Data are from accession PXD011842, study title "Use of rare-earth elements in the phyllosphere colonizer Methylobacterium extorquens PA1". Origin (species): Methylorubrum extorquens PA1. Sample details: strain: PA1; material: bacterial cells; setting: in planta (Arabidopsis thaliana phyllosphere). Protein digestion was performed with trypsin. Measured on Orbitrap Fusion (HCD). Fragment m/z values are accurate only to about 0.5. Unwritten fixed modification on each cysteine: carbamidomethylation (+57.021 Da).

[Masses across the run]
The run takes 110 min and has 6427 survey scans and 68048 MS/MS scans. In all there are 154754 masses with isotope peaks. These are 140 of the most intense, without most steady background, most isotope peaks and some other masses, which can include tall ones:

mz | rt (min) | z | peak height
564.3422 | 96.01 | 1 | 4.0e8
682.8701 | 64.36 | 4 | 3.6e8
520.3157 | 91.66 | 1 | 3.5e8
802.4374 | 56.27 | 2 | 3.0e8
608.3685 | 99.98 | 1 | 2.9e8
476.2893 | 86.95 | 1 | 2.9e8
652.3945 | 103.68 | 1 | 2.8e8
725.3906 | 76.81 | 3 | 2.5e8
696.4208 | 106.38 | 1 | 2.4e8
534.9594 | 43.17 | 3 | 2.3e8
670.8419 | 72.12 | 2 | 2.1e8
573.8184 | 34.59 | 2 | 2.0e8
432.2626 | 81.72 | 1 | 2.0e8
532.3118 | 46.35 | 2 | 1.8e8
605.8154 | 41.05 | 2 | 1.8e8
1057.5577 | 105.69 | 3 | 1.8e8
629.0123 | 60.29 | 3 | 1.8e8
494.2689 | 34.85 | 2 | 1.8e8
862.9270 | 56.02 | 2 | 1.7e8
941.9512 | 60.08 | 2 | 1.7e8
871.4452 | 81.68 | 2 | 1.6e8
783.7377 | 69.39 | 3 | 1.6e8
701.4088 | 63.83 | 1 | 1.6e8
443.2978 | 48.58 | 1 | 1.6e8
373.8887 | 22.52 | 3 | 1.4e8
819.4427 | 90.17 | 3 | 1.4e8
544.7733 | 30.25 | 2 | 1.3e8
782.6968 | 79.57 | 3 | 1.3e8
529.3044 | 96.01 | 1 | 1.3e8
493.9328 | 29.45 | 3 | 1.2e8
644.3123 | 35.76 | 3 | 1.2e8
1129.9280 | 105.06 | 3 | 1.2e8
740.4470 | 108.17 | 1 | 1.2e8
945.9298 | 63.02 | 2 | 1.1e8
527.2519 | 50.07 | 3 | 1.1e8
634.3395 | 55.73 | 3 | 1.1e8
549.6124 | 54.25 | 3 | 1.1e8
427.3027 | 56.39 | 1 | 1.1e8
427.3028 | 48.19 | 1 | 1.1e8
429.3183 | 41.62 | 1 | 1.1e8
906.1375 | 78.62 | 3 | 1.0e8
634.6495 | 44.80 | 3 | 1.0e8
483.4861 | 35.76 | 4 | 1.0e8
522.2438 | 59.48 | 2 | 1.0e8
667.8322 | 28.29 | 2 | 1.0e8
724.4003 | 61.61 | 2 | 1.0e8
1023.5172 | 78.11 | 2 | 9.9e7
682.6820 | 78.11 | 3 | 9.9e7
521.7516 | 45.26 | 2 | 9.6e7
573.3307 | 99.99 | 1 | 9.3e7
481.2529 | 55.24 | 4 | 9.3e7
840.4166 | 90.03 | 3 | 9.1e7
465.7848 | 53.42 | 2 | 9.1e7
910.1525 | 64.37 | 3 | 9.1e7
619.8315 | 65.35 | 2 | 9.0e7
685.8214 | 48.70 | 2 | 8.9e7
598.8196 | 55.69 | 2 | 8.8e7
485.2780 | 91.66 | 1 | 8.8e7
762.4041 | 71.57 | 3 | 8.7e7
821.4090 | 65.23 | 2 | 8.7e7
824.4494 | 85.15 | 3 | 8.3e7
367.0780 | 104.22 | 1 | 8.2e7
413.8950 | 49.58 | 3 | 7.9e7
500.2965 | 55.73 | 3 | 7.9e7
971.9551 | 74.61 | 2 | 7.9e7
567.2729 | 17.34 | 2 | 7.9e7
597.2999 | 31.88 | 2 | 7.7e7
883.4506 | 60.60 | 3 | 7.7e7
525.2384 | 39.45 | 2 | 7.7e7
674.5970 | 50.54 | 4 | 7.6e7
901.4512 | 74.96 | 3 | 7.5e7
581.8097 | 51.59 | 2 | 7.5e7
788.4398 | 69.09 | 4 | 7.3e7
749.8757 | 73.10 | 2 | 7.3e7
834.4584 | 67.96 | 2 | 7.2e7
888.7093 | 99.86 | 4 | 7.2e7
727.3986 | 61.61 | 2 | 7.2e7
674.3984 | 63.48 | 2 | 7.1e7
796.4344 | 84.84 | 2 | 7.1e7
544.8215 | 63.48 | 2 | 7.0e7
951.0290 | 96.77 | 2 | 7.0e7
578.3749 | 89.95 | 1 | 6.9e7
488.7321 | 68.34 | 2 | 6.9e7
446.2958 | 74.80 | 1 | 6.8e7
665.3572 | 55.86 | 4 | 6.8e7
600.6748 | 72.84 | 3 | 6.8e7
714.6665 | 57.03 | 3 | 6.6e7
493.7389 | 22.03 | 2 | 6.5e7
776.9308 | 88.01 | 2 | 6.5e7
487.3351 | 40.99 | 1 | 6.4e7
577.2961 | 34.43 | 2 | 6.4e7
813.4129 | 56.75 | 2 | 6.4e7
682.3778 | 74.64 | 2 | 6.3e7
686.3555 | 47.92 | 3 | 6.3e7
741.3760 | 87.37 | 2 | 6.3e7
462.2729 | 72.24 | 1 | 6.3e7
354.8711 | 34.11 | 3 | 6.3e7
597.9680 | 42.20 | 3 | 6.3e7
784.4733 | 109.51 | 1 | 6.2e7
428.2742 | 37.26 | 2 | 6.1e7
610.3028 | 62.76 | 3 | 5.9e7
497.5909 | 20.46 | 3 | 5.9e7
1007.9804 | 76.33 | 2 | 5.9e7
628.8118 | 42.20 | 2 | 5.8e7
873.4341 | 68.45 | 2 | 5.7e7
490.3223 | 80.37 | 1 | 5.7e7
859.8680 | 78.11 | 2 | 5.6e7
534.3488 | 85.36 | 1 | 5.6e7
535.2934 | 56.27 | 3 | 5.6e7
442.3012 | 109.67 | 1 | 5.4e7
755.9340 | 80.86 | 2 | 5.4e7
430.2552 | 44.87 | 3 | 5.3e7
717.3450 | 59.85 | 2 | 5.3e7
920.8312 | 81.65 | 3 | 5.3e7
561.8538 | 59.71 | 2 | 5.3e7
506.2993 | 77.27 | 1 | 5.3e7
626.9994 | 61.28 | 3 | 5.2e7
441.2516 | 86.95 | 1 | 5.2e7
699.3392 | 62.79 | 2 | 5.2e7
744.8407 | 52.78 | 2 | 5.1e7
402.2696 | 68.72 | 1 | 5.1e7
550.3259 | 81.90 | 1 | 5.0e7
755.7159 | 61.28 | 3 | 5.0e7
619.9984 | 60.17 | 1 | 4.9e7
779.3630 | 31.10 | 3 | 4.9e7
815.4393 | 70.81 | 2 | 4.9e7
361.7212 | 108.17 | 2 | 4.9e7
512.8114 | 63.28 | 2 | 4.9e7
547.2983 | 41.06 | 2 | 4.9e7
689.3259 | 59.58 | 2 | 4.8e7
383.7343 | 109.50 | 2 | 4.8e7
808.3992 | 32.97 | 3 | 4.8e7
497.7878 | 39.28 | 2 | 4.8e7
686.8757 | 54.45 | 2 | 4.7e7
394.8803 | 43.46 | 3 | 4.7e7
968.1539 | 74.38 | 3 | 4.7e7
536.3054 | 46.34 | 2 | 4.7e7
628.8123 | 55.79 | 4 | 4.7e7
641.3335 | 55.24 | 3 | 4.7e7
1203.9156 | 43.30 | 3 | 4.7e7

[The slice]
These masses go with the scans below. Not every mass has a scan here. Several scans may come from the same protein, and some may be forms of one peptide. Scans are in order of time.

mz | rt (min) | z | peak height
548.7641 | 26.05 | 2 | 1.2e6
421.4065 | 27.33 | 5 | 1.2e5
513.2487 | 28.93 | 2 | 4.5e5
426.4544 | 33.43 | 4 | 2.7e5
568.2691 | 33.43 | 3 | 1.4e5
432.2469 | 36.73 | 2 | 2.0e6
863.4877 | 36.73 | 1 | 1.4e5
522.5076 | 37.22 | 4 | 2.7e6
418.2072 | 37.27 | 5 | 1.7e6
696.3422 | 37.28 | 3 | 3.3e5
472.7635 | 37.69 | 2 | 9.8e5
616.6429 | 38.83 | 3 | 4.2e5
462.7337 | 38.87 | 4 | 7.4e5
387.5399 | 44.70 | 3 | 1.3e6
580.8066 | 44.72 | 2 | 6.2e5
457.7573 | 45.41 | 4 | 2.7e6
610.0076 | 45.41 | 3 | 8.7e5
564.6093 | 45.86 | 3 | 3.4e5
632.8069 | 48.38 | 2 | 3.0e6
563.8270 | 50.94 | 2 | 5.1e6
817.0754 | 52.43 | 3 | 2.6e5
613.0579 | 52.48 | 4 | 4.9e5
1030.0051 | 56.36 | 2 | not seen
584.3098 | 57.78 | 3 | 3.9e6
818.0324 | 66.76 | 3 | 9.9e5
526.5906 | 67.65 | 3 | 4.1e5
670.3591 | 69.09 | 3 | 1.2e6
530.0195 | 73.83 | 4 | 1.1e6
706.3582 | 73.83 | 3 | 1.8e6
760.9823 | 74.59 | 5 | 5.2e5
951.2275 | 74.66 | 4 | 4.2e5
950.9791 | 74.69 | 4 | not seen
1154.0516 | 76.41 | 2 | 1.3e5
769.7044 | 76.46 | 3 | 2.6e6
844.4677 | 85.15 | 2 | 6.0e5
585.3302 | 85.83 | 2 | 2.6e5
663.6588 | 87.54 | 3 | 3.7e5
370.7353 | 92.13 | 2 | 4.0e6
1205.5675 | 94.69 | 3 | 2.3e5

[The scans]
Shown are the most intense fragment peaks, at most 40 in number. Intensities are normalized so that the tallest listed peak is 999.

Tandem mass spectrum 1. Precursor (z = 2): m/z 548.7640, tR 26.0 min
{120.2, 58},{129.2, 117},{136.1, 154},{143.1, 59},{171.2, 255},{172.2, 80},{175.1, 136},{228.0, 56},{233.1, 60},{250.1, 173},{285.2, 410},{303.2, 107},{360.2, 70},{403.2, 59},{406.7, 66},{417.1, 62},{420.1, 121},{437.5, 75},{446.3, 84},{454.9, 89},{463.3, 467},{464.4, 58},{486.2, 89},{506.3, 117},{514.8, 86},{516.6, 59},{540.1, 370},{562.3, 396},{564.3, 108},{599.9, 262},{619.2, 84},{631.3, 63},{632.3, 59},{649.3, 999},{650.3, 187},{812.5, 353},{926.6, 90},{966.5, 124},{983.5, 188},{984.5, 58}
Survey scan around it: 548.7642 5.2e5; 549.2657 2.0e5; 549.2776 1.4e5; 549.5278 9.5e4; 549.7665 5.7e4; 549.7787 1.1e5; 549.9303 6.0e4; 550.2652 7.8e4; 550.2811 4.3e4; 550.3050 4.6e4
Fragment annotation:
175.1	y(1) +R
303.2	y(2) +Q
463.3	y(3) +C
562.3	y(4) +V
649.3	y(5) +S
812.5	y(6) +Y
406.7	y(6)^2
926.6	y(7) +N
983.5	y(8) +G
171.2	b(2) +LG
285.2	b(3) +N
446.3	y(3)-NH3
631.3	y(5)-H2O
454.9	y(7)-H2O^2
966.5	y(8)-NH3
143.1	a(2)
540.1	p-H2O^2
136.1	immonium Y
464.4	y(3) 13C
650.3	y(5) 13C
984.5	y(8) 13C
Ranking:
  LGNYSVCQR	0.99
Source protein: Glutathione-dependent formaldehyde dehydrogenase (BK022_08700, A0A1S1P1W9, Methylorubrum extorquens)

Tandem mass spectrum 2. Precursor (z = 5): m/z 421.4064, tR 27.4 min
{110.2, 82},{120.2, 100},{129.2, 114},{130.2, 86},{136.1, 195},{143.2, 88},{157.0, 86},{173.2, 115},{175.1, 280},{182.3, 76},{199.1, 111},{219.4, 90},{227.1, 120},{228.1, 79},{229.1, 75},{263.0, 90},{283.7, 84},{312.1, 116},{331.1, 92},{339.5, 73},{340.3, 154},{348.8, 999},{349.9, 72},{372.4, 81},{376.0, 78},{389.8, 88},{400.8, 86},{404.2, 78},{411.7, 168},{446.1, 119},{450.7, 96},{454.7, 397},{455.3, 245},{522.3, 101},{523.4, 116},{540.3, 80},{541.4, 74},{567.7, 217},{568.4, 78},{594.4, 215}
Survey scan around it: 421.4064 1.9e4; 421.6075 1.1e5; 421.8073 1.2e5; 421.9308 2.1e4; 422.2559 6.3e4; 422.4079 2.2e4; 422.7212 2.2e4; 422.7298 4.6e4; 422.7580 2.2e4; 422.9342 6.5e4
Fragment annotation:
175.1	y(1) +R
348.8	y(5)^2
454.7	y(7)^2 +PD
523.4	b(6)
594.4	b(7) +A
411.7	b(9)^2 +LD
173.2	a(2)
567.7	y(9)^2 or b(16)^3
110.2	immonium H
Ranking:
  SLHGAGALDM[Oxidation]PEPDHRLDR	0.90
Source protein: DUF485 domain-containing protein (KEC54_14485, A0A2N9ARI5, Methylorubrum extorquens)

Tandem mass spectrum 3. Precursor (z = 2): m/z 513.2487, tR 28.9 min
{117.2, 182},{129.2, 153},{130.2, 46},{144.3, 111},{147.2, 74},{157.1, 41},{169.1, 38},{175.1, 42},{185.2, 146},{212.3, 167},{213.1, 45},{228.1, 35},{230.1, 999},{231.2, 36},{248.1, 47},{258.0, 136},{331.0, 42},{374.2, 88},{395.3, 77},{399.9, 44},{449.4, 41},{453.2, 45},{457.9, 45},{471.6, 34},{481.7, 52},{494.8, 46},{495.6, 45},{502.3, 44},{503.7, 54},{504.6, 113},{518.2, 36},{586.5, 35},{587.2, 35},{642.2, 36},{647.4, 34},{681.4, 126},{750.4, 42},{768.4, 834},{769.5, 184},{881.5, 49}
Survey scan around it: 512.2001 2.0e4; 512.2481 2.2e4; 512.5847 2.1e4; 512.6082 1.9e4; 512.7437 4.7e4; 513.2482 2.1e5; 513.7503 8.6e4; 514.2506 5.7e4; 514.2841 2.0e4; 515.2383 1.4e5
Fragment annotation: -
Ranking: unidentified

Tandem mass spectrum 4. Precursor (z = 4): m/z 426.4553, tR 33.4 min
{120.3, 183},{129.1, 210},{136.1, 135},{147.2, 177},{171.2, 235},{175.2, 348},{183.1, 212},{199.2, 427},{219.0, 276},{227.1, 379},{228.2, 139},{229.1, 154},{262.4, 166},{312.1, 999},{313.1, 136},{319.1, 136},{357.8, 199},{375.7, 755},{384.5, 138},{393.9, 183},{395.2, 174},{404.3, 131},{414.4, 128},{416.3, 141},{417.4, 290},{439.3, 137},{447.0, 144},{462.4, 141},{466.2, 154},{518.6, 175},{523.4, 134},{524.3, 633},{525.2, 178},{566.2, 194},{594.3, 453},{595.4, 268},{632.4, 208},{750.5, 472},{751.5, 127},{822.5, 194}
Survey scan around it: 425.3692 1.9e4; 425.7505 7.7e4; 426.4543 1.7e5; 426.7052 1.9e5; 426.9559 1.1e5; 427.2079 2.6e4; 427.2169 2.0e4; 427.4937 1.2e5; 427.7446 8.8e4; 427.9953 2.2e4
Against scan 2, the neutral mass is about 400.20 Da lighter. The peaks in common include that scan's b(6), b(7) and y(1).
Fragment annotation:
175.2	y(1) +R
312.1	y(2) +H
524.3	y(4) +PD
750.5	y(6) +PE
375.7	y(6)^2
466.2	b(5)
523.4	b(6) +G
594.3	b(7) +A
822.5	b(9) +LD
183.1	b(2)-H2O
525.2	y(4) 13C
751.5	y(6) 13C
Ranking:
  SLHGAGALDMPEPDHR	0.99
Source protein: DUF485 domain-containing protein (KEC54_14485, A0A2N9ARI5, Methylorubrum extorquens)

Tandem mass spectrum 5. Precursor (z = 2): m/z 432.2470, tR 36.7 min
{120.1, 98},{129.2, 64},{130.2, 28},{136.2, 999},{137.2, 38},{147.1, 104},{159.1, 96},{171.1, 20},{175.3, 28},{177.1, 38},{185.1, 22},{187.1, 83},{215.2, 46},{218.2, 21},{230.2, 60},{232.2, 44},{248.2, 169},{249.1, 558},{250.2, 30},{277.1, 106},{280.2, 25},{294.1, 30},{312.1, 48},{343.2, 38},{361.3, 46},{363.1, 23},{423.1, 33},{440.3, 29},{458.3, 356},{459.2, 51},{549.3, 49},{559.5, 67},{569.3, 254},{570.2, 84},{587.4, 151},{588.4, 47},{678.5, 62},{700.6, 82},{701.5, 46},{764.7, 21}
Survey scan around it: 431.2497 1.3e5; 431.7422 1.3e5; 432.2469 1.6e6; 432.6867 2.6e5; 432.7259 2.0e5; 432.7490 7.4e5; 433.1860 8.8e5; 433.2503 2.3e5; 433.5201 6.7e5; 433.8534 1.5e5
Fragment annotation:
147.1	y(1) +K
248.2	y(2) +T
361.3	y(3) +L
458.3	y(4) +P
587.4	y(5) +E
700.6	y(6) +L
277.1	b(2) +YL
230.2	y(2)-H2O
343.2	y(3)-H2O
440.3	y(4)-H2O
569.3	y(5)-H2O
249.1	a(2)
459.2	y(4) 13C
570.2	y(5)-H2O 13C
701.5	y(6) 13C
Ranking:
  YLEPLTK	0.99
Source protein: Glutathione-dependent formaldehyde dehydrogenase (BK022_08700, A0A1S1P1W9, Methylorubrum extorquens)

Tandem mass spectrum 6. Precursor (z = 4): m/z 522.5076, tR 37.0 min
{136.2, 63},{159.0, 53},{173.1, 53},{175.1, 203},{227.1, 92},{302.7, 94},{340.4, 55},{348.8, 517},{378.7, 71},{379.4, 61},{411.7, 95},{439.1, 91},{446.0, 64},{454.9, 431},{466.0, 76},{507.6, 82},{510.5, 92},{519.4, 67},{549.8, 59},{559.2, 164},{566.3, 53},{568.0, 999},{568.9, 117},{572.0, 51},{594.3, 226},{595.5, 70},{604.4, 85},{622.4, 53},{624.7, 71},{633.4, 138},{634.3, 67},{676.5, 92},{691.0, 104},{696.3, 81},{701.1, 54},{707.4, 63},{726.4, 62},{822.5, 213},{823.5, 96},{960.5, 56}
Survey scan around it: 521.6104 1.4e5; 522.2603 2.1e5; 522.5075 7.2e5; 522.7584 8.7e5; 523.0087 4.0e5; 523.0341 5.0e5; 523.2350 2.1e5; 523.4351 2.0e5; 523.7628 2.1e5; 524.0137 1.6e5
Against scan 2, this peptide measures about 15.99 Da lighter. Recurring here: scan 2's b(7), b(9)^2, y(1), y(5)^2 and y(7)^2.
Fragment annotation:
175.1	y(1) +R
348.8	y(5)^2
454.9	y(7)^2 +PD
519.4	y(8)^2 +E
568.0	y(9)^2 +P
633.4	y(10)^2 +M
691.0	y(11)^2 +D
594.3	b(7)
707.4	b(8) +L
822.5	b(9) +D
411.7	b(9)^2
510.5	b(15)^3
173.1	a(2)
566.3	a(7)
696.3	y(5) or b(14)^2
595.5	b(7) 13C
823.5	b(9) 13C
Ranking:
  SLHGAGALDMPEPDHRLDR	0.99
Source protein: DUF485 domain-containing protein (KEC54_14485, A0A2N9ARI5, Methylorubrum extorquens)

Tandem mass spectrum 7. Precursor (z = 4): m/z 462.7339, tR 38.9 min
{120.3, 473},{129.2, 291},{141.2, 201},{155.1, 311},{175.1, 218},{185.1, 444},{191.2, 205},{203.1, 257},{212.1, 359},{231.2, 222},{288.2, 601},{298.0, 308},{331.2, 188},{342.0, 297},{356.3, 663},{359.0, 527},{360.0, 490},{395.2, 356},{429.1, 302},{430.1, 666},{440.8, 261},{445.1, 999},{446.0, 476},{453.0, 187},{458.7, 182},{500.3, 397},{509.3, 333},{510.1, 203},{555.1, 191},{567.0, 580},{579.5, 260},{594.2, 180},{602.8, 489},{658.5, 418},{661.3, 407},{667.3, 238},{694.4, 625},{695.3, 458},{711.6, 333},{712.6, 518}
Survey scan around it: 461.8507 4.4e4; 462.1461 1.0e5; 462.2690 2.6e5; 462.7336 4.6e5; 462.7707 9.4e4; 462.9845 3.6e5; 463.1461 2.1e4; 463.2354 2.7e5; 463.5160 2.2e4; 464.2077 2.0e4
Fragment annotation:
175.1	y(1) +R
231.2	y(4)^2 +ASK
661.3	y(6) +AE
331.2	y(6)^2
453.0	y(8)^2 +DK
509.3	y(9)^2 +L
567.0	y(10)^2 +D
602.8	y(11)^2 +A
667.3	y(12)^2 +E
445.1	y(12)^3
298.0	b(3) +APE
594.2	b(11)^2
694.4	b(13)^2 +AE
141.2	a(2)
120.3	immonium F
Ranking:
  APEAFEADLDKAEASKR	0.99
Source protein: DUF3072 domain-containing protein (BK022_06860, A0A1S1PBB4, Methylorubrum extorquens)

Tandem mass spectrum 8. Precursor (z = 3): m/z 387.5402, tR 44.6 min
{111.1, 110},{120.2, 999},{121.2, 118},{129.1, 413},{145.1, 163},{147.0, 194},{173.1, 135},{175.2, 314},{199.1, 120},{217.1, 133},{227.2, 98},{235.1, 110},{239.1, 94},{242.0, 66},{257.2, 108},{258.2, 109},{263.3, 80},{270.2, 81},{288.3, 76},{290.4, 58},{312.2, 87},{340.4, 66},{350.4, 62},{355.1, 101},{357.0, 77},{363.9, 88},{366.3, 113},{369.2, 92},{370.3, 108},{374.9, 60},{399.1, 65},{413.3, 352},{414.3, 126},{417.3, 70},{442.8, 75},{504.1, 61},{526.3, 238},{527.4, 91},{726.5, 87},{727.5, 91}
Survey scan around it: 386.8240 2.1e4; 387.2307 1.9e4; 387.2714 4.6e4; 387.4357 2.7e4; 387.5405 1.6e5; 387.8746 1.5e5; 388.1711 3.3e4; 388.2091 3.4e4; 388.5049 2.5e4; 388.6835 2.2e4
Fragment annotation:
175.2	y(1) +R
312.2	y(2) +H
413.3	y(3) +T
526.3	y(4) +I
726.5	y(6) +SL
363.9	y(6)^2
399.1	y(7)^2 +A
263.3	b(2) +FD
374.9	b(7)^2
417.3	b(4)-H2O
235.1	a(2)
120.2	immonium F
414.3	y(3) 13C
527.4	y(4) 13C
Ranking:
  FDTASLITHR	0.99
Source protein: Glutathione-dependent formaldehyde dehydrogenase (BK022_08700, A0A1S1P1W9, Methylorubrum extorquens)

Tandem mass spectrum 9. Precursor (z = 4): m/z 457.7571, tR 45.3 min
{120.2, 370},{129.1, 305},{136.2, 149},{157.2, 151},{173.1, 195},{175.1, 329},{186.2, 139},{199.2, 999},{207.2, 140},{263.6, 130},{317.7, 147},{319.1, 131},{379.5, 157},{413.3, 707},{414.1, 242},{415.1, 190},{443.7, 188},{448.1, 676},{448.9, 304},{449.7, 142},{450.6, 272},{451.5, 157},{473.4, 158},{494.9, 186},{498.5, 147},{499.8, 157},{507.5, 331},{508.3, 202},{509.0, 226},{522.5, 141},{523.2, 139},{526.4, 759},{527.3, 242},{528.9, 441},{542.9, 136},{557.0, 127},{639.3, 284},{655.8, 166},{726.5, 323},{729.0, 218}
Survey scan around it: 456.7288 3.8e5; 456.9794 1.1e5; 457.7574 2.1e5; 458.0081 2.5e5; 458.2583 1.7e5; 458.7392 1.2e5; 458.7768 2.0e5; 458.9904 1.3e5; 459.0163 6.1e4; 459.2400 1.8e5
Compared with scan 8, this peptide measures about 667.40 Da heavier. The peaks in common include scan 8's y(1), y(3), y(4) and y(6).
Fragment annotation:
175.1	y(1) +R
413.3	y(3) +TH
207.2	y(3)^2
526.4	y(4) +I
639.3	y(5) +L
726.5	y(6) +S
507.5	y(9)^2 +DTA
157.2	y(1)-H2O
498.5	y(9)-H2O^2
542.9	b(10)-H2O^2
199.2	a(2)
120.2	immonium F
414.1	y(3) 13C
527.3	y(4) 13C
Ranking:
  LIQQGKFDTASLITHR	0.99
Source protein: Glutathione-dependent formaldehyde dehydrogenase (BK022_08700, A0A1S1P1W9, Methylorubrum extorquens)

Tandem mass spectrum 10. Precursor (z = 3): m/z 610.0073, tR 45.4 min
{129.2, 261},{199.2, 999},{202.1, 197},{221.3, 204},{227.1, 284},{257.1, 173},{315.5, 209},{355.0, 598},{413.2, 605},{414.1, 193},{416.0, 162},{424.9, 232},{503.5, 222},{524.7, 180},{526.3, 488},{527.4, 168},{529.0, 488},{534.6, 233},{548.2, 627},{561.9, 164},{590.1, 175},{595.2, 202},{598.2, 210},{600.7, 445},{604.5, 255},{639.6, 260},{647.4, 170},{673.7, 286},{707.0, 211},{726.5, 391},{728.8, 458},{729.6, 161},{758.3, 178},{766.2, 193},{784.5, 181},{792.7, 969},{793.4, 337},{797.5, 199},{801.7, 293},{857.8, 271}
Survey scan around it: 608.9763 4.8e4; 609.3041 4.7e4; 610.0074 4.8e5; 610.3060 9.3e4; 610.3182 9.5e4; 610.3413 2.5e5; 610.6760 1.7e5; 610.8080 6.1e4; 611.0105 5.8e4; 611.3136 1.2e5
Same neutral mass as scan 9, at another charge and at about the same time. The peaks in common include scan 9's y(3), y(4), y(5) and y(6).
Fragment annotation:
413.2	y(3) +THR
526.3	y(4) +I
639.6	y(5) +L
726.5	y(6) +S
797.5	y(7) +A
673.7	y(12)^2
801.7	y(14)^2 +QQ
857.8	y(15)^2 +I
227.1	b(2) +LI
355.0	b(3) +Q
595.2	b(11)^2
199.2	a(2)
414.1	y(3) 13C
527.4	y(4) 13C
Ranking:
  LIQQGKFDTASLITHR	0.99
Source protein: Glutathione-dependent formaldehyde dehydrogenase (BK022_08700, A0A1S1P1W9, Methylorubrum extorquens)

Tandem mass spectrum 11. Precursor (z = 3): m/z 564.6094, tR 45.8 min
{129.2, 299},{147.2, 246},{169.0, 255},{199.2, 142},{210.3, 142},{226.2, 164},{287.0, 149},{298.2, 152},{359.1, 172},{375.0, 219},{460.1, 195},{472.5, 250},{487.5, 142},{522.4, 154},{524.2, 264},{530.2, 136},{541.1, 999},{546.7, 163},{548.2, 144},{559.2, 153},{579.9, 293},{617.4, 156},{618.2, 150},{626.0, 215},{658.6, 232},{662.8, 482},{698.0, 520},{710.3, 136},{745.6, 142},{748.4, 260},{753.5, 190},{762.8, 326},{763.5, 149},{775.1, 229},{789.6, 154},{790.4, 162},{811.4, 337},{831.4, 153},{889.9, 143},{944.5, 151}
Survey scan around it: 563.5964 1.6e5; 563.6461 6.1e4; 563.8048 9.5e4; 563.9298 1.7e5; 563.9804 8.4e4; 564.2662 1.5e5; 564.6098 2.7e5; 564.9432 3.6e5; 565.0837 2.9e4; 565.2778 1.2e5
Fragment annotation:
147.2	y(1) +K
748.4	y(7)
524.2	y(10)^2 +ADL
698.0	y(13)^2 +AFE
762.8	y(14)^2 +E
541.1	y(15)^3 +P
169.0	b(2) +AP
298.2	b(3) +E
831.4	b(8)
944.5	b(9) +L
530.2	b(10)^2 +D
579.9	y(11)-H2O^2
753.5	y(14)-H2O^2
Ranking:
  APEAFEADLDKAEASK	0.90
Source protein: DUF3072 domain-containing protein (BK022_06860, A0A1S1PBB4, Methylorubrum extorquens)

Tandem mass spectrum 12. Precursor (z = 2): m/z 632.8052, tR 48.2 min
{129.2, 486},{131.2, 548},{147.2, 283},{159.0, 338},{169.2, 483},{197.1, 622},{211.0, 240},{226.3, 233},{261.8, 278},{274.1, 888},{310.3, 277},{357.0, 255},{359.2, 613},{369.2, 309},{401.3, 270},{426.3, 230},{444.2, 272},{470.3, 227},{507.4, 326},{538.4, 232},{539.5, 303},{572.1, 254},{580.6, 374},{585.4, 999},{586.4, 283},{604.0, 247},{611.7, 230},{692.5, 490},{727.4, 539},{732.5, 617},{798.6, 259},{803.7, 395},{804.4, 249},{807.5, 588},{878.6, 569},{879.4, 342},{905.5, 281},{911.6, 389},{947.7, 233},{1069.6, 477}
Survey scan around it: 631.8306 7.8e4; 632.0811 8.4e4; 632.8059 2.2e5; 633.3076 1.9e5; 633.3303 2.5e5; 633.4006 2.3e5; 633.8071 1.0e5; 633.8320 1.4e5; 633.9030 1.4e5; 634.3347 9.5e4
Fragment annotation:
147.2	y(1) +K
310.3	y(2) +Y
538.4	y(4) +DL
692.5	y(6) +GP
807.5	y(7) +D
878.6	y(8) +A
159.0	b(2) +SA
274.1	b(3) +D
727.4	b(8)
129.2	y(1)-H2O
369.2	b(4)-H2O
131.2	a(2)
359.2	a(4)
Ranking:
  SADLADGPDLYK	0.99
Source protein: Glutathione-dependent formaldehyde dehydrogenase (BK022_08700, A0A1S1P1W9, Methylorubrum extorquens)

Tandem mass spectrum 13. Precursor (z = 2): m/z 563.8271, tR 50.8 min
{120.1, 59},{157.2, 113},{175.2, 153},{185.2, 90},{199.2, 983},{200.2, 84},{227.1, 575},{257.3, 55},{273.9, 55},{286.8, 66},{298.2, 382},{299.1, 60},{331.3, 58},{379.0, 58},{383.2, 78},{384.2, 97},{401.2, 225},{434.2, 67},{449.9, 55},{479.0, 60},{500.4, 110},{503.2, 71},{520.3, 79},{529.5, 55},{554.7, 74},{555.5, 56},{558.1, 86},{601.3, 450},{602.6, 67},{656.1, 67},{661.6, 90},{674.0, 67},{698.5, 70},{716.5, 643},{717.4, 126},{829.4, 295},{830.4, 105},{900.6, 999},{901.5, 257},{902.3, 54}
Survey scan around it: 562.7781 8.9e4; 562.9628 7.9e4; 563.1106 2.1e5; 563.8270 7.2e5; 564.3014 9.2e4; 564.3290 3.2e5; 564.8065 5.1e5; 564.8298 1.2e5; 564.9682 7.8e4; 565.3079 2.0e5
Fragment annotation:
175.2	y(1) +R
401.2	y(3) +PE
500.4	y(4) +V
601.3	y(5) +T
716.5	y(6) +D
829.4	y(7) +I
900.6	y(8) +A
227.1	b(2) +II
298.2	b(3) +A
157.2	y(1)-H2O
384.2	y(3)-NH3
199.2	a(2)
554.7	p-H2O^2
717.4	y(6) 13C
830.4	y(7) 13C
901.5	y(8) 13C
Ranking:
  IIAIDTVPER	0.99
Source protein: Glutathione-dependent formaldehyde dehydrogenase (BK022_08700, A0A1S1P1W9, Methylorubrum extorquens)

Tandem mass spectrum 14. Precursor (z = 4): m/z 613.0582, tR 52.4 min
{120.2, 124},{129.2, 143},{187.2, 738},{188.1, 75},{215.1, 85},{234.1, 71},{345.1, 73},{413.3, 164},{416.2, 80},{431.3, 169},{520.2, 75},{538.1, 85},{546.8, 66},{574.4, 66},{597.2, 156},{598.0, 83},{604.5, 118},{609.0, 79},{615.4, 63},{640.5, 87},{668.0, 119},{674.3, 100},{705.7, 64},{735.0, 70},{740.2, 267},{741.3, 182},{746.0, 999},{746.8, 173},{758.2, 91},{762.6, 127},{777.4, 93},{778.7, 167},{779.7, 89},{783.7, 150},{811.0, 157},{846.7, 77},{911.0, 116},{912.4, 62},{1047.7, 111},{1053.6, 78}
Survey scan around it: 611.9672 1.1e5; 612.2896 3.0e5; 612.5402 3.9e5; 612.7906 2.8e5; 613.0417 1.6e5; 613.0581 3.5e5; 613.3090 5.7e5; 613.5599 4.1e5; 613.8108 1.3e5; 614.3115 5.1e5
Fragment annotation:
234.1	y(2) +SK
1047.7	y(10)
762.6	y(14)^2
811.0	y(15)^2 +P
846.7	y(16)^2 +A
911.0	y(17)^2 +K
746.0	y(21)^3
783.7	y(22)^3 +L
215.1	b(2) +TL
431.3	b(4) +SE
758.2	b(7) +QAK
129.2	y(1)-H2O
416.2	y(4)-H2O
615.4	y(6)-H2O
413.3	b(4)-H2O
187.2	a(2)
120.2	immonium F
Ranking:
  TLSEQAKAPEAFEADLDKAEASK	0.90
Source protein: DUF3072 domain-containing protein (BK022_06860, A0A1S1PBB4, Methylorubrum extorquens)

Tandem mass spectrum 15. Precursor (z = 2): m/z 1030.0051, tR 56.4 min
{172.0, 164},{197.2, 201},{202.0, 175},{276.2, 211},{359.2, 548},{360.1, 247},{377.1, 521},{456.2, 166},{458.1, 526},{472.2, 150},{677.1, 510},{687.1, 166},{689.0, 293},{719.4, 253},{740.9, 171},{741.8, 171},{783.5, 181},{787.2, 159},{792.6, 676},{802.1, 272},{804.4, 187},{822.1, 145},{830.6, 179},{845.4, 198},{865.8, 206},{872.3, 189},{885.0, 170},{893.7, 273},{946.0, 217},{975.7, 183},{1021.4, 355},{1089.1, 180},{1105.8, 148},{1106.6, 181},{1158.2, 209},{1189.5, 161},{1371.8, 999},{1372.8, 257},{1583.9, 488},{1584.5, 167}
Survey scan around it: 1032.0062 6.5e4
Fragment annotation:
830.6	y(7)
1371.8	y(12)
1583.9	y(14) +PD
792.6	y(14)^2
276.2	b(2) +CD
377.1	b(3) +T
872.3	b(8)
783.5	y(14)-H2O^2
359.2	b(3)-H2O
1021.4	p-H2O^2
1372.8	y(12) 13C
Ranking:
  CDTVPDPSIEDSRDVIIK	0.90
Source protein: Glutathione-dependent formaldehyde dehydrogenase (BK022_08700, A0A1S1P1W9, Methylorubrum extorquens)

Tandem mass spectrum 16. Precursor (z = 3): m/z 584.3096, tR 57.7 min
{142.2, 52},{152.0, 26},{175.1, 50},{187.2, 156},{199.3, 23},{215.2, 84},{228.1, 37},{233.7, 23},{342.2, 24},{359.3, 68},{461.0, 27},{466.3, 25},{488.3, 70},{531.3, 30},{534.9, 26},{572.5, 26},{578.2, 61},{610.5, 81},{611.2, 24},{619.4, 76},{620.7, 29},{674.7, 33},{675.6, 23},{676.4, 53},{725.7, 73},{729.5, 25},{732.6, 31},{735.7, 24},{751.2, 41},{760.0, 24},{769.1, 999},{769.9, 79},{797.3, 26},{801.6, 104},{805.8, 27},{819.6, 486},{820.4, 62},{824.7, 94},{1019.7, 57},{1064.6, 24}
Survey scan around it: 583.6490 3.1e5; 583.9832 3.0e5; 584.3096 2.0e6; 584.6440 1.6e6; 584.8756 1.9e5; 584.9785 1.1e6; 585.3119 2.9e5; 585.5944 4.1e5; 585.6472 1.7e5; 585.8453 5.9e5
Fragment annotation:
175.1	y(1) +R
359.3	y(3) +AI
488.3	y(4) +E
619.4	y(5) +M
610.5	y(10)^2
725.7	y(12)^2 +TE
769.1	y(13)^2 +S
819.6	y(14)^2 +T
215.2	b(2) +LT
1019.7	b(9)
760.0	y(13)-H2O^2
187.2	a(2)
Ranking:
  LTSTERPYALMEAIR	0.99
Source protein: Glutathione-dependent formaldehyde dehydrogenase (BK022_08700, A0A1S1P1W9, Methylorubrum extorquens)

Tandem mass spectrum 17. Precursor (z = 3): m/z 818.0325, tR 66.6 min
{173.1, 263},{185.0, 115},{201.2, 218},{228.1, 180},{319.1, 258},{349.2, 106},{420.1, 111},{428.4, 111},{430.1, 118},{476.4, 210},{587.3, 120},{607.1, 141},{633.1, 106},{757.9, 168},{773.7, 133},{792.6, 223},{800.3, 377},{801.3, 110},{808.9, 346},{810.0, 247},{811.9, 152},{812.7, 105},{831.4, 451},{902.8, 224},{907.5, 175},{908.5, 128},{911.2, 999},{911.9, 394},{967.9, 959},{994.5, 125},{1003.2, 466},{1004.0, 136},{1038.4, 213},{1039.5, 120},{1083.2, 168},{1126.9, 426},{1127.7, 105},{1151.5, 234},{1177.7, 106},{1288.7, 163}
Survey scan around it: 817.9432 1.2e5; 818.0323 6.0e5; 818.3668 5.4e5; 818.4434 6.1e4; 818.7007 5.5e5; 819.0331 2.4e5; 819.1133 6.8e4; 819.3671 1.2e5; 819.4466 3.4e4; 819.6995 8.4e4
Fragment annotation:
476.4	y(4)
907.5	y(8)
1038.4	y(9) +M
1151.5	y(10) +L
1288.7	y(11) +H
911.2	y(16)^2
967.9	y(17)^2 +I
1003.2	y(18)^2 +A
1083.2	y(19)^2 +C
1126.9	y(20)^2 +S
201.2	b(2) +VT
773.7	b(14)^2
173.1	a(2)
792.6	y(7) or b(7)
831.4	y(15)^2 or b(15)^2
908.5	y(8) 13C
1039.5	y(9) 13C
Ranking:
  VTSCAICGSDLHLMDGQMPTMK	0.99
Source protein: Glutathione-dependent formaldehyde dehydrogenase (BK022_08700, A0A1S1P1W9, Methylorubrum extorquens)

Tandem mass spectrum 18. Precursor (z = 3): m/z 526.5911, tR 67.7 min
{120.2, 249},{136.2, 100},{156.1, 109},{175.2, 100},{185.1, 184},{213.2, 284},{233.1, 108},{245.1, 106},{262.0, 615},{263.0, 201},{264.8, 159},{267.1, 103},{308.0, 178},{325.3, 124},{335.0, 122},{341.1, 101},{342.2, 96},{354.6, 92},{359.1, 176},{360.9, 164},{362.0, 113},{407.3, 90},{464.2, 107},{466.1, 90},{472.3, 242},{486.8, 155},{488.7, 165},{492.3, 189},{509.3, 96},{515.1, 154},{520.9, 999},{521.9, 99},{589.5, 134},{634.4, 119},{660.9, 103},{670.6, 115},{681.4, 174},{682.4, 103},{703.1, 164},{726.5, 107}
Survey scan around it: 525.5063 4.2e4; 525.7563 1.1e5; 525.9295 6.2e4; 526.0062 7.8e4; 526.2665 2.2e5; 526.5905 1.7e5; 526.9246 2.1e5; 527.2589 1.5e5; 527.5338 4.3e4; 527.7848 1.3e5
Fragment annotation:
175.2	y(1) +R
335.0	y(2) +C
464.2	y(3) +E
681.4	y(5) +CG
213.2	b(2) +IV
670.6	b(6)
185.1	a(2)
120.2	immonium F
Ranking:
  IVVPFNINCGECR	0.99
Source protein: Glutathione-dependent formaldehyde dehydrogenase (BK022_08700, A0A1S1P1W9, Methylorubrum extorquens)

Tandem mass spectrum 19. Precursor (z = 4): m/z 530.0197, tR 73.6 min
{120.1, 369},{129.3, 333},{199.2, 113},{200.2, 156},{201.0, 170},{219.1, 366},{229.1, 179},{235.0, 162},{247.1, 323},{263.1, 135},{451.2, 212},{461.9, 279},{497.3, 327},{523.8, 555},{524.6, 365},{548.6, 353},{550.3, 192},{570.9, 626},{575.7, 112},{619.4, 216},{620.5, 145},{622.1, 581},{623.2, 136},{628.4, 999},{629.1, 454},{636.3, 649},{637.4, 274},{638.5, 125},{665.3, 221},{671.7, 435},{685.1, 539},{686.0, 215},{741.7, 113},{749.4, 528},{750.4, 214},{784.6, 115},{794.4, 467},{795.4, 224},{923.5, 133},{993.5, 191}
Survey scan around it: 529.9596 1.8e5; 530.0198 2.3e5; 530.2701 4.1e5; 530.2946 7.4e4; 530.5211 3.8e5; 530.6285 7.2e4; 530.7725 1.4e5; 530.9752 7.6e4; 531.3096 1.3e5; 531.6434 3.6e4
Fragment annotation:
451.2	y(3) +FER
550.3	y(4) +V
665.3	y(5) +D
794.4	y(6) +E
461.9	y(7)^2 +K
993.5	y(8) +A
497.3	y(8)^2
570.9	y(9)^2 +F
628.4	y(10)^2 +D
685.1	y(11)^2 +I
741.7	y(12)^2 +I
636.3	b(6)
749.4	b(7) +I
784.6	b(14)^2
619.4	y(10)-H2O^2 or b(6)-NH3
120.1	immonium F
637.4	b(6) 13C
750.4	b(7) 13C
795.4	y(6) 13C
Ranking:
  KYGATDIIDFAKEDVFER	0.99
Source protein: Glutathione-dependent formaldehyde dehydrogenase (BK022_08700, A0A1S1P1W9, Methylorubrum extorquens)

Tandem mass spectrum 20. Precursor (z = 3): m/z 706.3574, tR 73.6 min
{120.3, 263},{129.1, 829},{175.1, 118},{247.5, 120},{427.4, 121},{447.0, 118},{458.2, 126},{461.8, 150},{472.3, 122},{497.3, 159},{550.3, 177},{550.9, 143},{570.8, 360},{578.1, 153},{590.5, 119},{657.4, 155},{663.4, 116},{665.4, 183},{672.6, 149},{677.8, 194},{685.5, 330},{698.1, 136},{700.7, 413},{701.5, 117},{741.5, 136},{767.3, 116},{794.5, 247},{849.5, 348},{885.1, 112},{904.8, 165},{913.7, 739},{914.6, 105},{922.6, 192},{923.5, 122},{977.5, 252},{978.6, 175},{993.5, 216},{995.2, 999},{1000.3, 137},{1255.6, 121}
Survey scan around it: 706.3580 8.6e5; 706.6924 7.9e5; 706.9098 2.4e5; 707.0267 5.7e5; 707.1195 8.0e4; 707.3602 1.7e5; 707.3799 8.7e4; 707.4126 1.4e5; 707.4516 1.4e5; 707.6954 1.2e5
Same neutral mass as scan 19, in a different charge state and at about the same time. Shared peaks include scan 19's y(4), y(5), y(6), y(7)^2, y(8), y(8)^2, y(9)^2 and y(12)^2.
Fragment annotation:
175.1	y(1) +R
550.3	y(4) +VFE
665.4	y(5) +D
794.5	y(6) +E
922.6	y(7) +K
461.8	y(7)^2
993.5	y(8) +A
497.3	y(8)^2
570.8	y(9)^2 +F
1255.6	y(10) +D
741.5	y(12)^2 +II
849.5	y(14)^2 +TD
885.1	y(15)^2 +A
913.7	y(16)^2 +G
995.2	y(17)^2 +Y
977.5	b(9)
700.7	p-H2O^3
120.3	immonium F
923.5	y(7) 13C
978.6	b(9) 13C
Ranking:
  KYGATDIIDFAKEDVFER	0.99
Source protein: Glutathione-dependent formaldehyde dehydrogenase (BK022_08700, A0A1S1P1W9, Methylorubrum extorquens)

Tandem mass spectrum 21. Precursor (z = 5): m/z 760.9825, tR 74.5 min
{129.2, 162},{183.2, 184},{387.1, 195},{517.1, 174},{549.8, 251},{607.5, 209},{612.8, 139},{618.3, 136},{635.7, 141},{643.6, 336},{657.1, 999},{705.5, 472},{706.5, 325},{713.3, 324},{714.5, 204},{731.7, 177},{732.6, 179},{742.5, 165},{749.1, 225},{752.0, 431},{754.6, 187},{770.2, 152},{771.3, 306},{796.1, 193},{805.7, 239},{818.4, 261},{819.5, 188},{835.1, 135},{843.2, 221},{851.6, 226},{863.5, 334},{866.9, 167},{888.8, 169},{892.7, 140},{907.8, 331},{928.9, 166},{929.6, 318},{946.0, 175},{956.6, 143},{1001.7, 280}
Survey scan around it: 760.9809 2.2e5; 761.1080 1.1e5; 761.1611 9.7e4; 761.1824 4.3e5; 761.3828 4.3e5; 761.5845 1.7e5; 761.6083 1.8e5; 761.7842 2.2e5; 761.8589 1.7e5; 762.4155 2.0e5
Fragment annotation:
517.1	y(4)
618.3	y(5) +T
705.5	y(6) +S
818.4	y(7) +I
843.2	y(17)^2
907.8	y(18)^2 +E
1001.7	y(20)^2 +GM
754.6	y(22)^3 +CV
863.5	y(25)^3 +VID
607.5	b(12)^2
657.1	b(13)^2 +V
713.3	b(14)^2 +I
771.3	b(15)^2 +D
928.9	b(18)^2 +CVG
129.2	y(1)-H2O
387.1	y(3)-NH3
Ranking:
  IKEISRGEGADGVIDCVGMEASAGHGLSSVISTLQEK	0.90
Source protein: Glutathione-dependent formaldehyde dehydrogenase (BK022_08700, A0A1S1P1W9, Methylorubrum extorquens)

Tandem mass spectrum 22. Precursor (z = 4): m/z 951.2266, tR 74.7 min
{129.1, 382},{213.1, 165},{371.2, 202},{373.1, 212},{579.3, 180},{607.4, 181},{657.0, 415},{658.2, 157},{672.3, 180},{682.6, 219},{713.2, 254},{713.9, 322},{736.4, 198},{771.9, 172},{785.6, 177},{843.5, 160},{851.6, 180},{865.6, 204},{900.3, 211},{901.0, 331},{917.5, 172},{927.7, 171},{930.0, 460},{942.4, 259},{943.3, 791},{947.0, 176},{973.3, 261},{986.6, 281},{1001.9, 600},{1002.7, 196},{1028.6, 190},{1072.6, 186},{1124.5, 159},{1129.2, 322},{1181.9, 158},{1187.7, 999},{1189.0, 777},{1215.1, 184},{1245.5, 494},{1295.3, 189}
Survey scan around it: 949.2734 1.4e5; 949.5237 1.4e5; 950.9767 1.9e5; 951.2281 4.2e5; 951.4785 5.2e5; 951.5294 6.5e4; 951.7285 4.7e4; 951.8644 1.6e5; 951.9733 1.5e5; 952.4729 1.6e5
Fragment annotation:
917.5	y(8)
973.3	y(19)^2
1001.9	y(20)^2 +G
1245.5	y(24)^2
371.2	b(3) +IKE
579.3	b(11)^2
607.4	b(12)^2 +G
657.0	b(13)^2 +V
129.1	y(1)-H2O
986.6	y(9)-H2O
1129.2	b(22)-H2O^2
900.3	b(17)^2 or y(8)-NH3
1187.7	y(35)^3 or y(11)-NH3
Ranking:
  IKEISRGEGADGVIDCVGMEASAGHGLSSVISTLQEK isolated at M+1	0.90
Source protein: Glutathione-dependent formaldehyde dehydrogenase (BK022_08700, A0A1S1P1W9, Methylorubrum extorquens)

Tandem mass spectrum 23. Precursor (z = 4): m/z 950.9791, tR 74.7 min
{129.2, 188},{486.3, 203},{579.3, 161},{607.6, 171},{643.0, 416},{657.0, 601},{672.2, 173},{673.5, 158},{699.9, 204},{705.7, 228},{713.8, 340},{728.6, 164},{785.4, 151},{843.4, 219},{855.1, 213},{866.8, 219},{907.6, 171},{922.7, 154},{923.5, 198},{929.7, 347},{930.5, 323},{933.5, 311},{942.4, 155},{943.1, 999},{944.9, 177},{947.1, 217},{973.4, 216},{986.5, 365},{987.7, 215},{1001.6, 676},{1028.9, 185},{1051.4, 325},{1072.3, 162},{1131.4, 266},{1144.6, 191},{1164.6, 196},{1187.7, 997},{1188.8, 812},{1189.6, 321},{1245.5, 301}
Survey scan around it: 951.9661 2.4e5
Same neutral mass as scan 21, at another charge and at about the same time. The peaks in common include scan 21's b(12)^2, b(13)^2, b(14)^2, y(17)^2, y(18)^2 and y(20)^2.
Fragment annotation:
699.9	y(13)^2
728.6	y(14)^2 +G
843.4	y(17)^2 +ASA
907.6	y(18)^2 +E
973.4	y(19)^2 +M
1001.6	y(20)^2 +G
1051.4	y(21)^2 +V
1131.4	y(22)^2 +C
1245.5	y(24)^2 +ID
1144.6	y(34)^3
607.6	b(12)^2
657.0	b(13)^2 +V
713.8	b(14)^2 +I
866.8	b(26)^3
933.5	b(28)^3 +LS
129.2	y(1)-H2O
1164.6	b(23)-H2O^2
1187.7	y(35)^3 or y(11)-NH3
Ranking:
  IKEISRGEGADGVIDCVGMEASAGHGLSSVISTLQEK	0.90
Source protein: Glutathione-dependent formaldehyde dehydrogenase (BK022_08700, A0A1S1P1W9, Methylorubrum extorquens)

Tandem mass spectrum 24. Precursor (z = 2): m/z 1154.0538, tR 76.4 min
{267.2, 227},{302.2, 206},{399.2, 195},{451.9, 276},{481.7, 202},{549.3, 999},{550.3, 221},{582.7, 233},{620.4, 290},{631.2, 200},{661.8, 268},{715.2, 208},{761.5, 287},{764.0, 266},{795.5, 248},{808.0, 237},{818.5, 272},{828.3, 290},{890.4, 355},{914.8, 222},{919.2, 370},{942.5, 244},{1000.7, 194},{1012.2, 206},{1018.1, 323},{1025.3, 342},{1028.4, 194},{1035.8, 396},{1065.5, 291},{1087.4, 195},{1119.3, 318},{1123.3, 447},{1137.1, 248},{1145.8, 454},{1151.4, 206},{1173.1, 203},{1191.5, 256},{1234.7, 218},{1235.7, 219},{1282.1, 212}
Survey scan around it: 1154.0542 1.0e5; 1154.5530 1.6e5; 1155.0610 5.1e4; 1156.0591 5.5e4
Fragment annotation:
549.3	y(5)
620.4	y(6) +A
1234.7	y(12)
890.4	y(16)^2
795.5	b(8)
942.5	b(9) +F
550.3	y(5) 13C
Ranking:
  SGDVLGHEFMGEVVETAPGFTK	0.90
Source protein: Glutathione-dependent formaldehyde dehydrogenase (BK022_08700, A0A1S1P1W9, Methylorubrum extorquens)

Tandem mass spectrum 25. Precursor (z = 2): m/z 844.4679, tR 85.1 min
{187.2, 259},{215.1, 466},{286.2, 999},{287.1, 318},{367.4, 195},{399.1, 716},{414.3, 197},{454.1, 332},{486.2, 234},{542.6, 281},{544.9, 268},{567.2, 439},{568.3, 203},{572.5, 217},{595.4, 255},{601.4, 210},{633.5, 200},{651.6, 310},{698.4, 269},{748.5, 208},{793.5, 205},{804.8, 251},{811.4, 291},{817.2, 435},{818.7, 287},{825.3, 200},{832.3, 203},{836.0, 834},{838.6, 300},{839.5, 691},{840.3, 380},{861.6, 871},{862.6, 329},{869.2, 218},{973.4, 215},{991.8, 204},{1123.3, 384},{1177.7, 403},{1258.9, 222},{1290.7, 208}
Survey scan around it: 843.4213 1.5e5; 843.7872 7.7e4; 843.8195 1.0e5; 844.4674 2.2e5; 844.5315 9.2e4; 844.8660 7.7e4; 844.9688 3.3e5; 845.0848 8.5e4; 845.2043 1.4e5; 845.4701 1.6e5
Fragment annotation:
861.6	y(8)
215.1	b(2) +DV
286.2	b(3) +A
399.1	b(4) +I
698.4	b(7) +LSV
187.2	a(2)
836.0	p-H2O^2
862.6	y(8) 13C
Ranking:
  DVAILSVEPIGNYAVK	0.90
Source protein: DUF971 domain-containing protein (KEC54_14940, A0AAX3WR47, Methylorubrum extorquens)

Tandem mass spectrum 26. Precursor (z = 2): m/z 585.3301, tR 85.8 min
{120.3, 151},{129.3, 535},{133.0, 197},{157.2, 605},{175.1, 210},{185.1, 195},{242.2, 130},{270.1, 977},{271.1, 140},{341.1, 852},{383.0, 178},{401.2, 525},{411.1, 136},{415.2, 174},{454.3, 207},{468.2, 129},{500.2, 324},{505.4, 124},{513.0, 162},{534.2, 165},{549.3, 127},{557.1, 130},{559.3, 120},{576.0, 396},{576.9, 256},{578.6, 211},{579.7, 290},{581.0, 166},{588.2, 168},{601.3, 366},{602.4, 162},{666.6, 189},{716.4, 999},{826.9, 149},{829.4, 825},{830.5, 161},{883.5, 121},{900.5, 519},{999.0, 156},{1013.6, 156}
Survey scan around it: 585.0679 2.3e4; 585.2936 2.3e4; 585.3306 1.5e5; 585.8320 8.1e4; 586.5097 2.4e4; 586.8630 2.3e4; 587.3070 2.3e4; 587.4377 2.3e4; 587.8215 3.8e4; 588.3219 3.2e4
Against scan 13, the neutral mass is about 43.01 Da heavier. Recurring here: that scan's y(1), y(3), y(4), y(5), y(6), y(7) and y(8). Shifted by that mass: scan 13's b(2) to 270.1, b(3) to 341.1.
Fragment annotation:
175.1	y(1) +R
401.2	y(3) +PE
500.2	y(4) +V
601.3	y(5) +T
716.4	y(6) +D
829.4	y(7) +I
415.2	y(7)^2
900.5	y(8) +A
1013.6	y(9) +I
270.1	b(2) +[Carbamyl]-II
341.1	b(3) +A
454.3	b(4) +I
883.5	y(8)-NH3
129.3	a(1)
242.2	a(2)
157.2	b(1) or y(1)-H2O
576.0	p-H2O^2
602.4	y(5) 13C
830.5	y(7) 13C
Ranking:
  [Carbamyl]-IIAIDTVPER	0.90
Source protein: Glutathione-dependent formaldehyde dehydrogenase (BK022_08700, A0A1S1P1W9, Methylorubrum extorquens)

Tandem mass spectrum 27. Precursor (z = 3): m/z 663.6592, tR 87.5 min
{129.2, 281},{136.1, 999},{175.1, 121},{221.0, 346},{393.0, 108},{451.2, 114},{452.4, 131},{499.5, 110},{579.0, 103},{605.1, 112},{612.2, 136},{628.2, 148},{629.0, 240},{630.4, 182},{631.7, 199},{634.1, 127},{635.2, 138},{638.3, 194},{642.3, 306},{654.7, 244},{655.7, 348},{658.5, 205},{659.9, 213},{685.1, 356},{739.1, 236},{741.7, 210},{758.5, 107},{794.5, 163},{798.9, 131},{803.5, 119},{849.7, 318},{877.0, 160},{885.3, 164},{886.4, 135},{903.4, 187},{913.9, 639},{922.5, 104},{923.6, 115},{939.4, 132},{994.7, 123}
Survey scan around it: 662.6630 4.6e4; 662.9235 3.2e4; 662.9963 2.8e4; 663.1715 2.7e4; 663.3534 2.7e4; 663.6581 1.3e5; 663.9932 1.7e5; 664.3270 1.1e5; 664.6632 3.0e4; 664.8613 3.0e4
Against scan 19, the neutral mass is about 128.09 Da lighter. Recurring here: scan 19's y(6), y(11)^2 and y(12)^2.
Fragment annotation:
175.1	y(1) +R
794.5	y(6)
922.5	y(7) +K
685.1	y(11)^2
741.7	y(12)^2 +I
798.9	y(13)^2 +D
849.7	y(14)^2 +T
885.3	y(15)^2 +A
913.9	y(16)^2 +G
221.0	b(2) +YG
451.2	y(3) or y(11)-H2O^3
136.1	immonium Y
Ranking:
  YGATDIIDFAKEDVFER	0.99
Source protein: Glutathione-dependent formaldehyde dehydrogenase (BK022_08700, A0A1S1P1W9, Methylorubrum extorquens)

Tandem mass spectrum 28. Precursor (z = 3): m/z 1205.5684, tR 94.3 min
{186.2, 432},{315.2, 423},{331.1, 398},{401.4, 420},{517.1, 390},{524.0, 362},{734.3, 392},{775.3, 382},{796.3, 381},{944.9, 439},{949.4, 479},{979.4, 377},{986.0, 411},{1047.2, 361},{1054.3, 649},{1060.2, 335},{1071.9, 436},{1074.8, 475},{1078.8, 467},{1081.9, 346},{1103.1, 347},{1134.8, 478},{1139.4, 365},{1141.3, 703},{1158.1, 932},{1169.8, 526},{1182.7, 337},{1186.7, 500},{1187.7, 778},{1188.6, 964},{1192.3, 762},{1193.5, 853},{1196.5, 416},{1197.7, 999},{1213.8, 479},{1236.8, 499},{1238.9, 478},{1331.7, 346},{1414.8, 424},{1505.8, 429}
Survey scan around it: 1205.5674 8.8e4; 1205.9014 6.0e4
Fragment annotation: -
Ranking: no confident match

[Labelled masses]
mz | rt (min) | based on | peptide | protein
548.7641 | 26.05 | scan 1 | LGNYSVCQR | Glutathione-dependent formaldehyde dehydrogenase (A0A1S1P1W9)
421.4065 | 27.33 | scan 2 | SLHGAGALDM[Oxidation]PEPDHRLDR | DUF485 domain-containing protein (A0A2N9ARI5)
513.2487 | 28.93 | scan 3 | no label | -
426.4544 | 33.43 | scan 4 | SLHGAGALDMPEPDHR | DUF485 domain-containing protein (A0A2N9ARI5)
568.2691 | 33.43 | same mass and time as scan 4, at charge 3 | SLHGAGALDMPEPDHR | DUF485 domain-containing protein (A0A2N9ARI5)
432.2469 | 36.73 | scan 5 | YLEPLTK | Glutathione-dependent formaldehyde dehydrogenase (A0A1S1P1W9)
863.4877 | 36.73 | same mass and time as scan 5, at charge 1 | YLEPLTK | Glutathione-dependent formaldehyde dehydrogenase (A0A1S1P1W9)
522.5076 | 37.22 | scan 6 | SLHGAGALDMPEPDHRLDR | DUF485 domain-containing protein (A0A2N9ARI5)
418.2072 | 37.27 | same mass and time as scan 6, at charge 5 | SLHGAGALDMPEPDHRLDR | DUF485 domain-containing protein (A0A2N9ARI5)
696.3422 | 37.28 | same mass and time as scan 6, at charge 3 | SLHGAGALDMPEPDHRLDR | DUF485 domain-containing protein (A0A2N9ARI5)
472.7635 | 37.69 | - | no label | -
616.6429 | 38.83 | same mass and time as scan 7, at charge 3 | APEAFEADLDKAEASKR | DUF3072 domain-containing protein (A0A1S1PBB4)
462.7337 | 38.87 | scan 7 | APEAFEADLDKAEASKR | DUF3072 domain-containing protein (A0A1S1PBB4)
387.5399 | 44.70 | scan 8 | FDTASLITHR | Glutathione-dependent formaldehyde dehydrogenase (A0A1S1P1W9)
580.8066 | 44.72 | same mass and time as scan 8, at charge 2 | FDTASLITHR | Glutathione-dependent formaldehyde dehydrogenase (A0A1S1P1W9)
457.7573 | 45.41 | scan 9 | LIQQGKFDTASLITHR | Glutathione-dependent formaldehyde dehydrogenase (A0A1S1P1W9)
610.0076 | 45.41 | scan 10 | LIQQGKFDTASLITHR | Glutathione-dependent formaldehyde dehydrogenase (A0A1S1P1W9)
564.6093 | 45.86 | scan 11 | APEAFEADLDKAEASK | DUF3072 domain-containing protein (A0A1S1PBB4)
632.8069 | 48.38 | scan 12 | SADLADGPDLYK | Glutathione-dependent formaldehyde dehydrogenase (A0A1S1P1W9)
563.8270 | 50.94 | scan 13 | IIAIDTVPER | Glutathione-dependent formaldehyde dehydrogenase (A0A1S1P1W9)
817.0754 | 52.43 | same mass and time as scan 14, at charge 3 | TLSEQAKAPEAFEADLDKAEASK | DUF3072 domain-containing protein (A0A1S1PBB4)
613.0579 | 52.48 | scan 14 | TLSEQAKAPEAFEADLDKAEASK | DUF3072 domain-containing protein (A0A1S1PBB4)
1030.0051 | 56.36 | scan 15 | CDTVPDPSIEDSRDVIIK | Glutathione-dependent formaldehyde dehydrogenase (A0A1S1P1W9)
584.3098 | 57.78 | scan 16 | LTSTERPYALMEAIR | Glutathione-dependent formaldehyde dehydrogenase (A0A1S1P1W9)
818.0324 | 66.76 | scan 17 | VTSCAICGSDLHLMDGQMPTMK | Glutathione-dependent formaldehyde dehydrogenase (A0A1S1P1W9)
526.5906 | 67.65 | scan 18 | IVVPFNINCGECR | Glutathione-dependent formaldehyde dehydrogenase (A0A1S1P1W9)
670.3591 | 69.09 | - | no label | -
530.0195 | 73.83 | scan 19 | KYGATDIIDFAKEDVFER | Glutathione-dependent formaldehyde dehydrogenase (A0A1S1P1W9)
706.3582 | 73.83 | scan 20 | KYGATDIIDFAKEDVFER | Glutathione-dependent formaldehyde dehydrogenase (A0A1S1P1W9)
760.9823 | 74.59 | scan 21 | IKEISRGEGADGVIDCVGMEASAGHGLSSVISTLQEK | Glutathione-dependent formaldehyde dehydrogenase (A0A1S1P1W9)
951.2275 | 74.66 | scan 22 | IKEISRGEGADGVIDCVGMEASAGHGLSSVISTLQEK isolated at M+1 | Glutathione-dependent formaldehyde dehydrogenase (A0A1S1P1W9)
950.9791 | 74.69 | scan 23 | IKEISRGEGADGVIDCVGMEASAGHGLSSVISTLQEK | Glutathione-dependent formaldehyde dehydrogenase (A0A1S1P1W9)
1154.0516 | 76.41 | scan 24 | SGDVLGHEFMGEVVETAPGFTK | Glutathione-dependent formaldehyde dehydrogenase (A0A1S1P1W9)
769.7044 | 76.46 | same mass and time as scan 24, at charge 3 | SGDVLGHEFMGEVVETAPGFTK | Glutathione-dependent formaldehyde dehydrogenase (A0A1S1P1W9)
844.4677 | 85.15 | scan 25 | DVAILSVEPIGNYAVK | DUF971 domain-containing protein (A0AAX3WR47)
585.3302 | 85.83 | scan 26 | [Carbamyl]-IIAIDTVPER | Glutathione-dependent formaldehyde dehydrogenase (A0A1S1P1W9)
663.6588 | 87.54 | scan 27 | YGATDIIDFAKEDVFER | Glutathione-dependent formaldehyde dehydrogenase (A0A1S1P1W9)
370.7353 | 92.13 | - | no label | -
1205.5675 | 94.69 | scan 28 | no label | -

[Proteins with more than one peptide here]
- Scans 1, 5, 8, 9, 10, 12, 13, 15, 16, 17, 18, 19, 20, 21, 22, 23, 24, 26 and 27: 14 peptides of Glutathione-dependent formaldehyde dehydrogenase (BK022_08700, A0A1S1P1W9, Methylorubrum extorquens). These scans cover residues 14-75, 82-94, 98-106, 213-222, 228-297 and 339-373 of its 390 residues.
- Scans 2, 4 and 6: 2 peptides of DUF485 domain-containing protein (KEC54_14485, A0A2N9ARI5, Methylorubrum extorquens). These scans cover residues 17-35 of its 128 residues.
- Scans 7, 11 and 14: 3 peptides of DUF3072 domain-containing protein (BK022_06860, A0A1S1PBB4, Methylorubrum extorquens). These scans cover residues 53-76 of its 87 residues.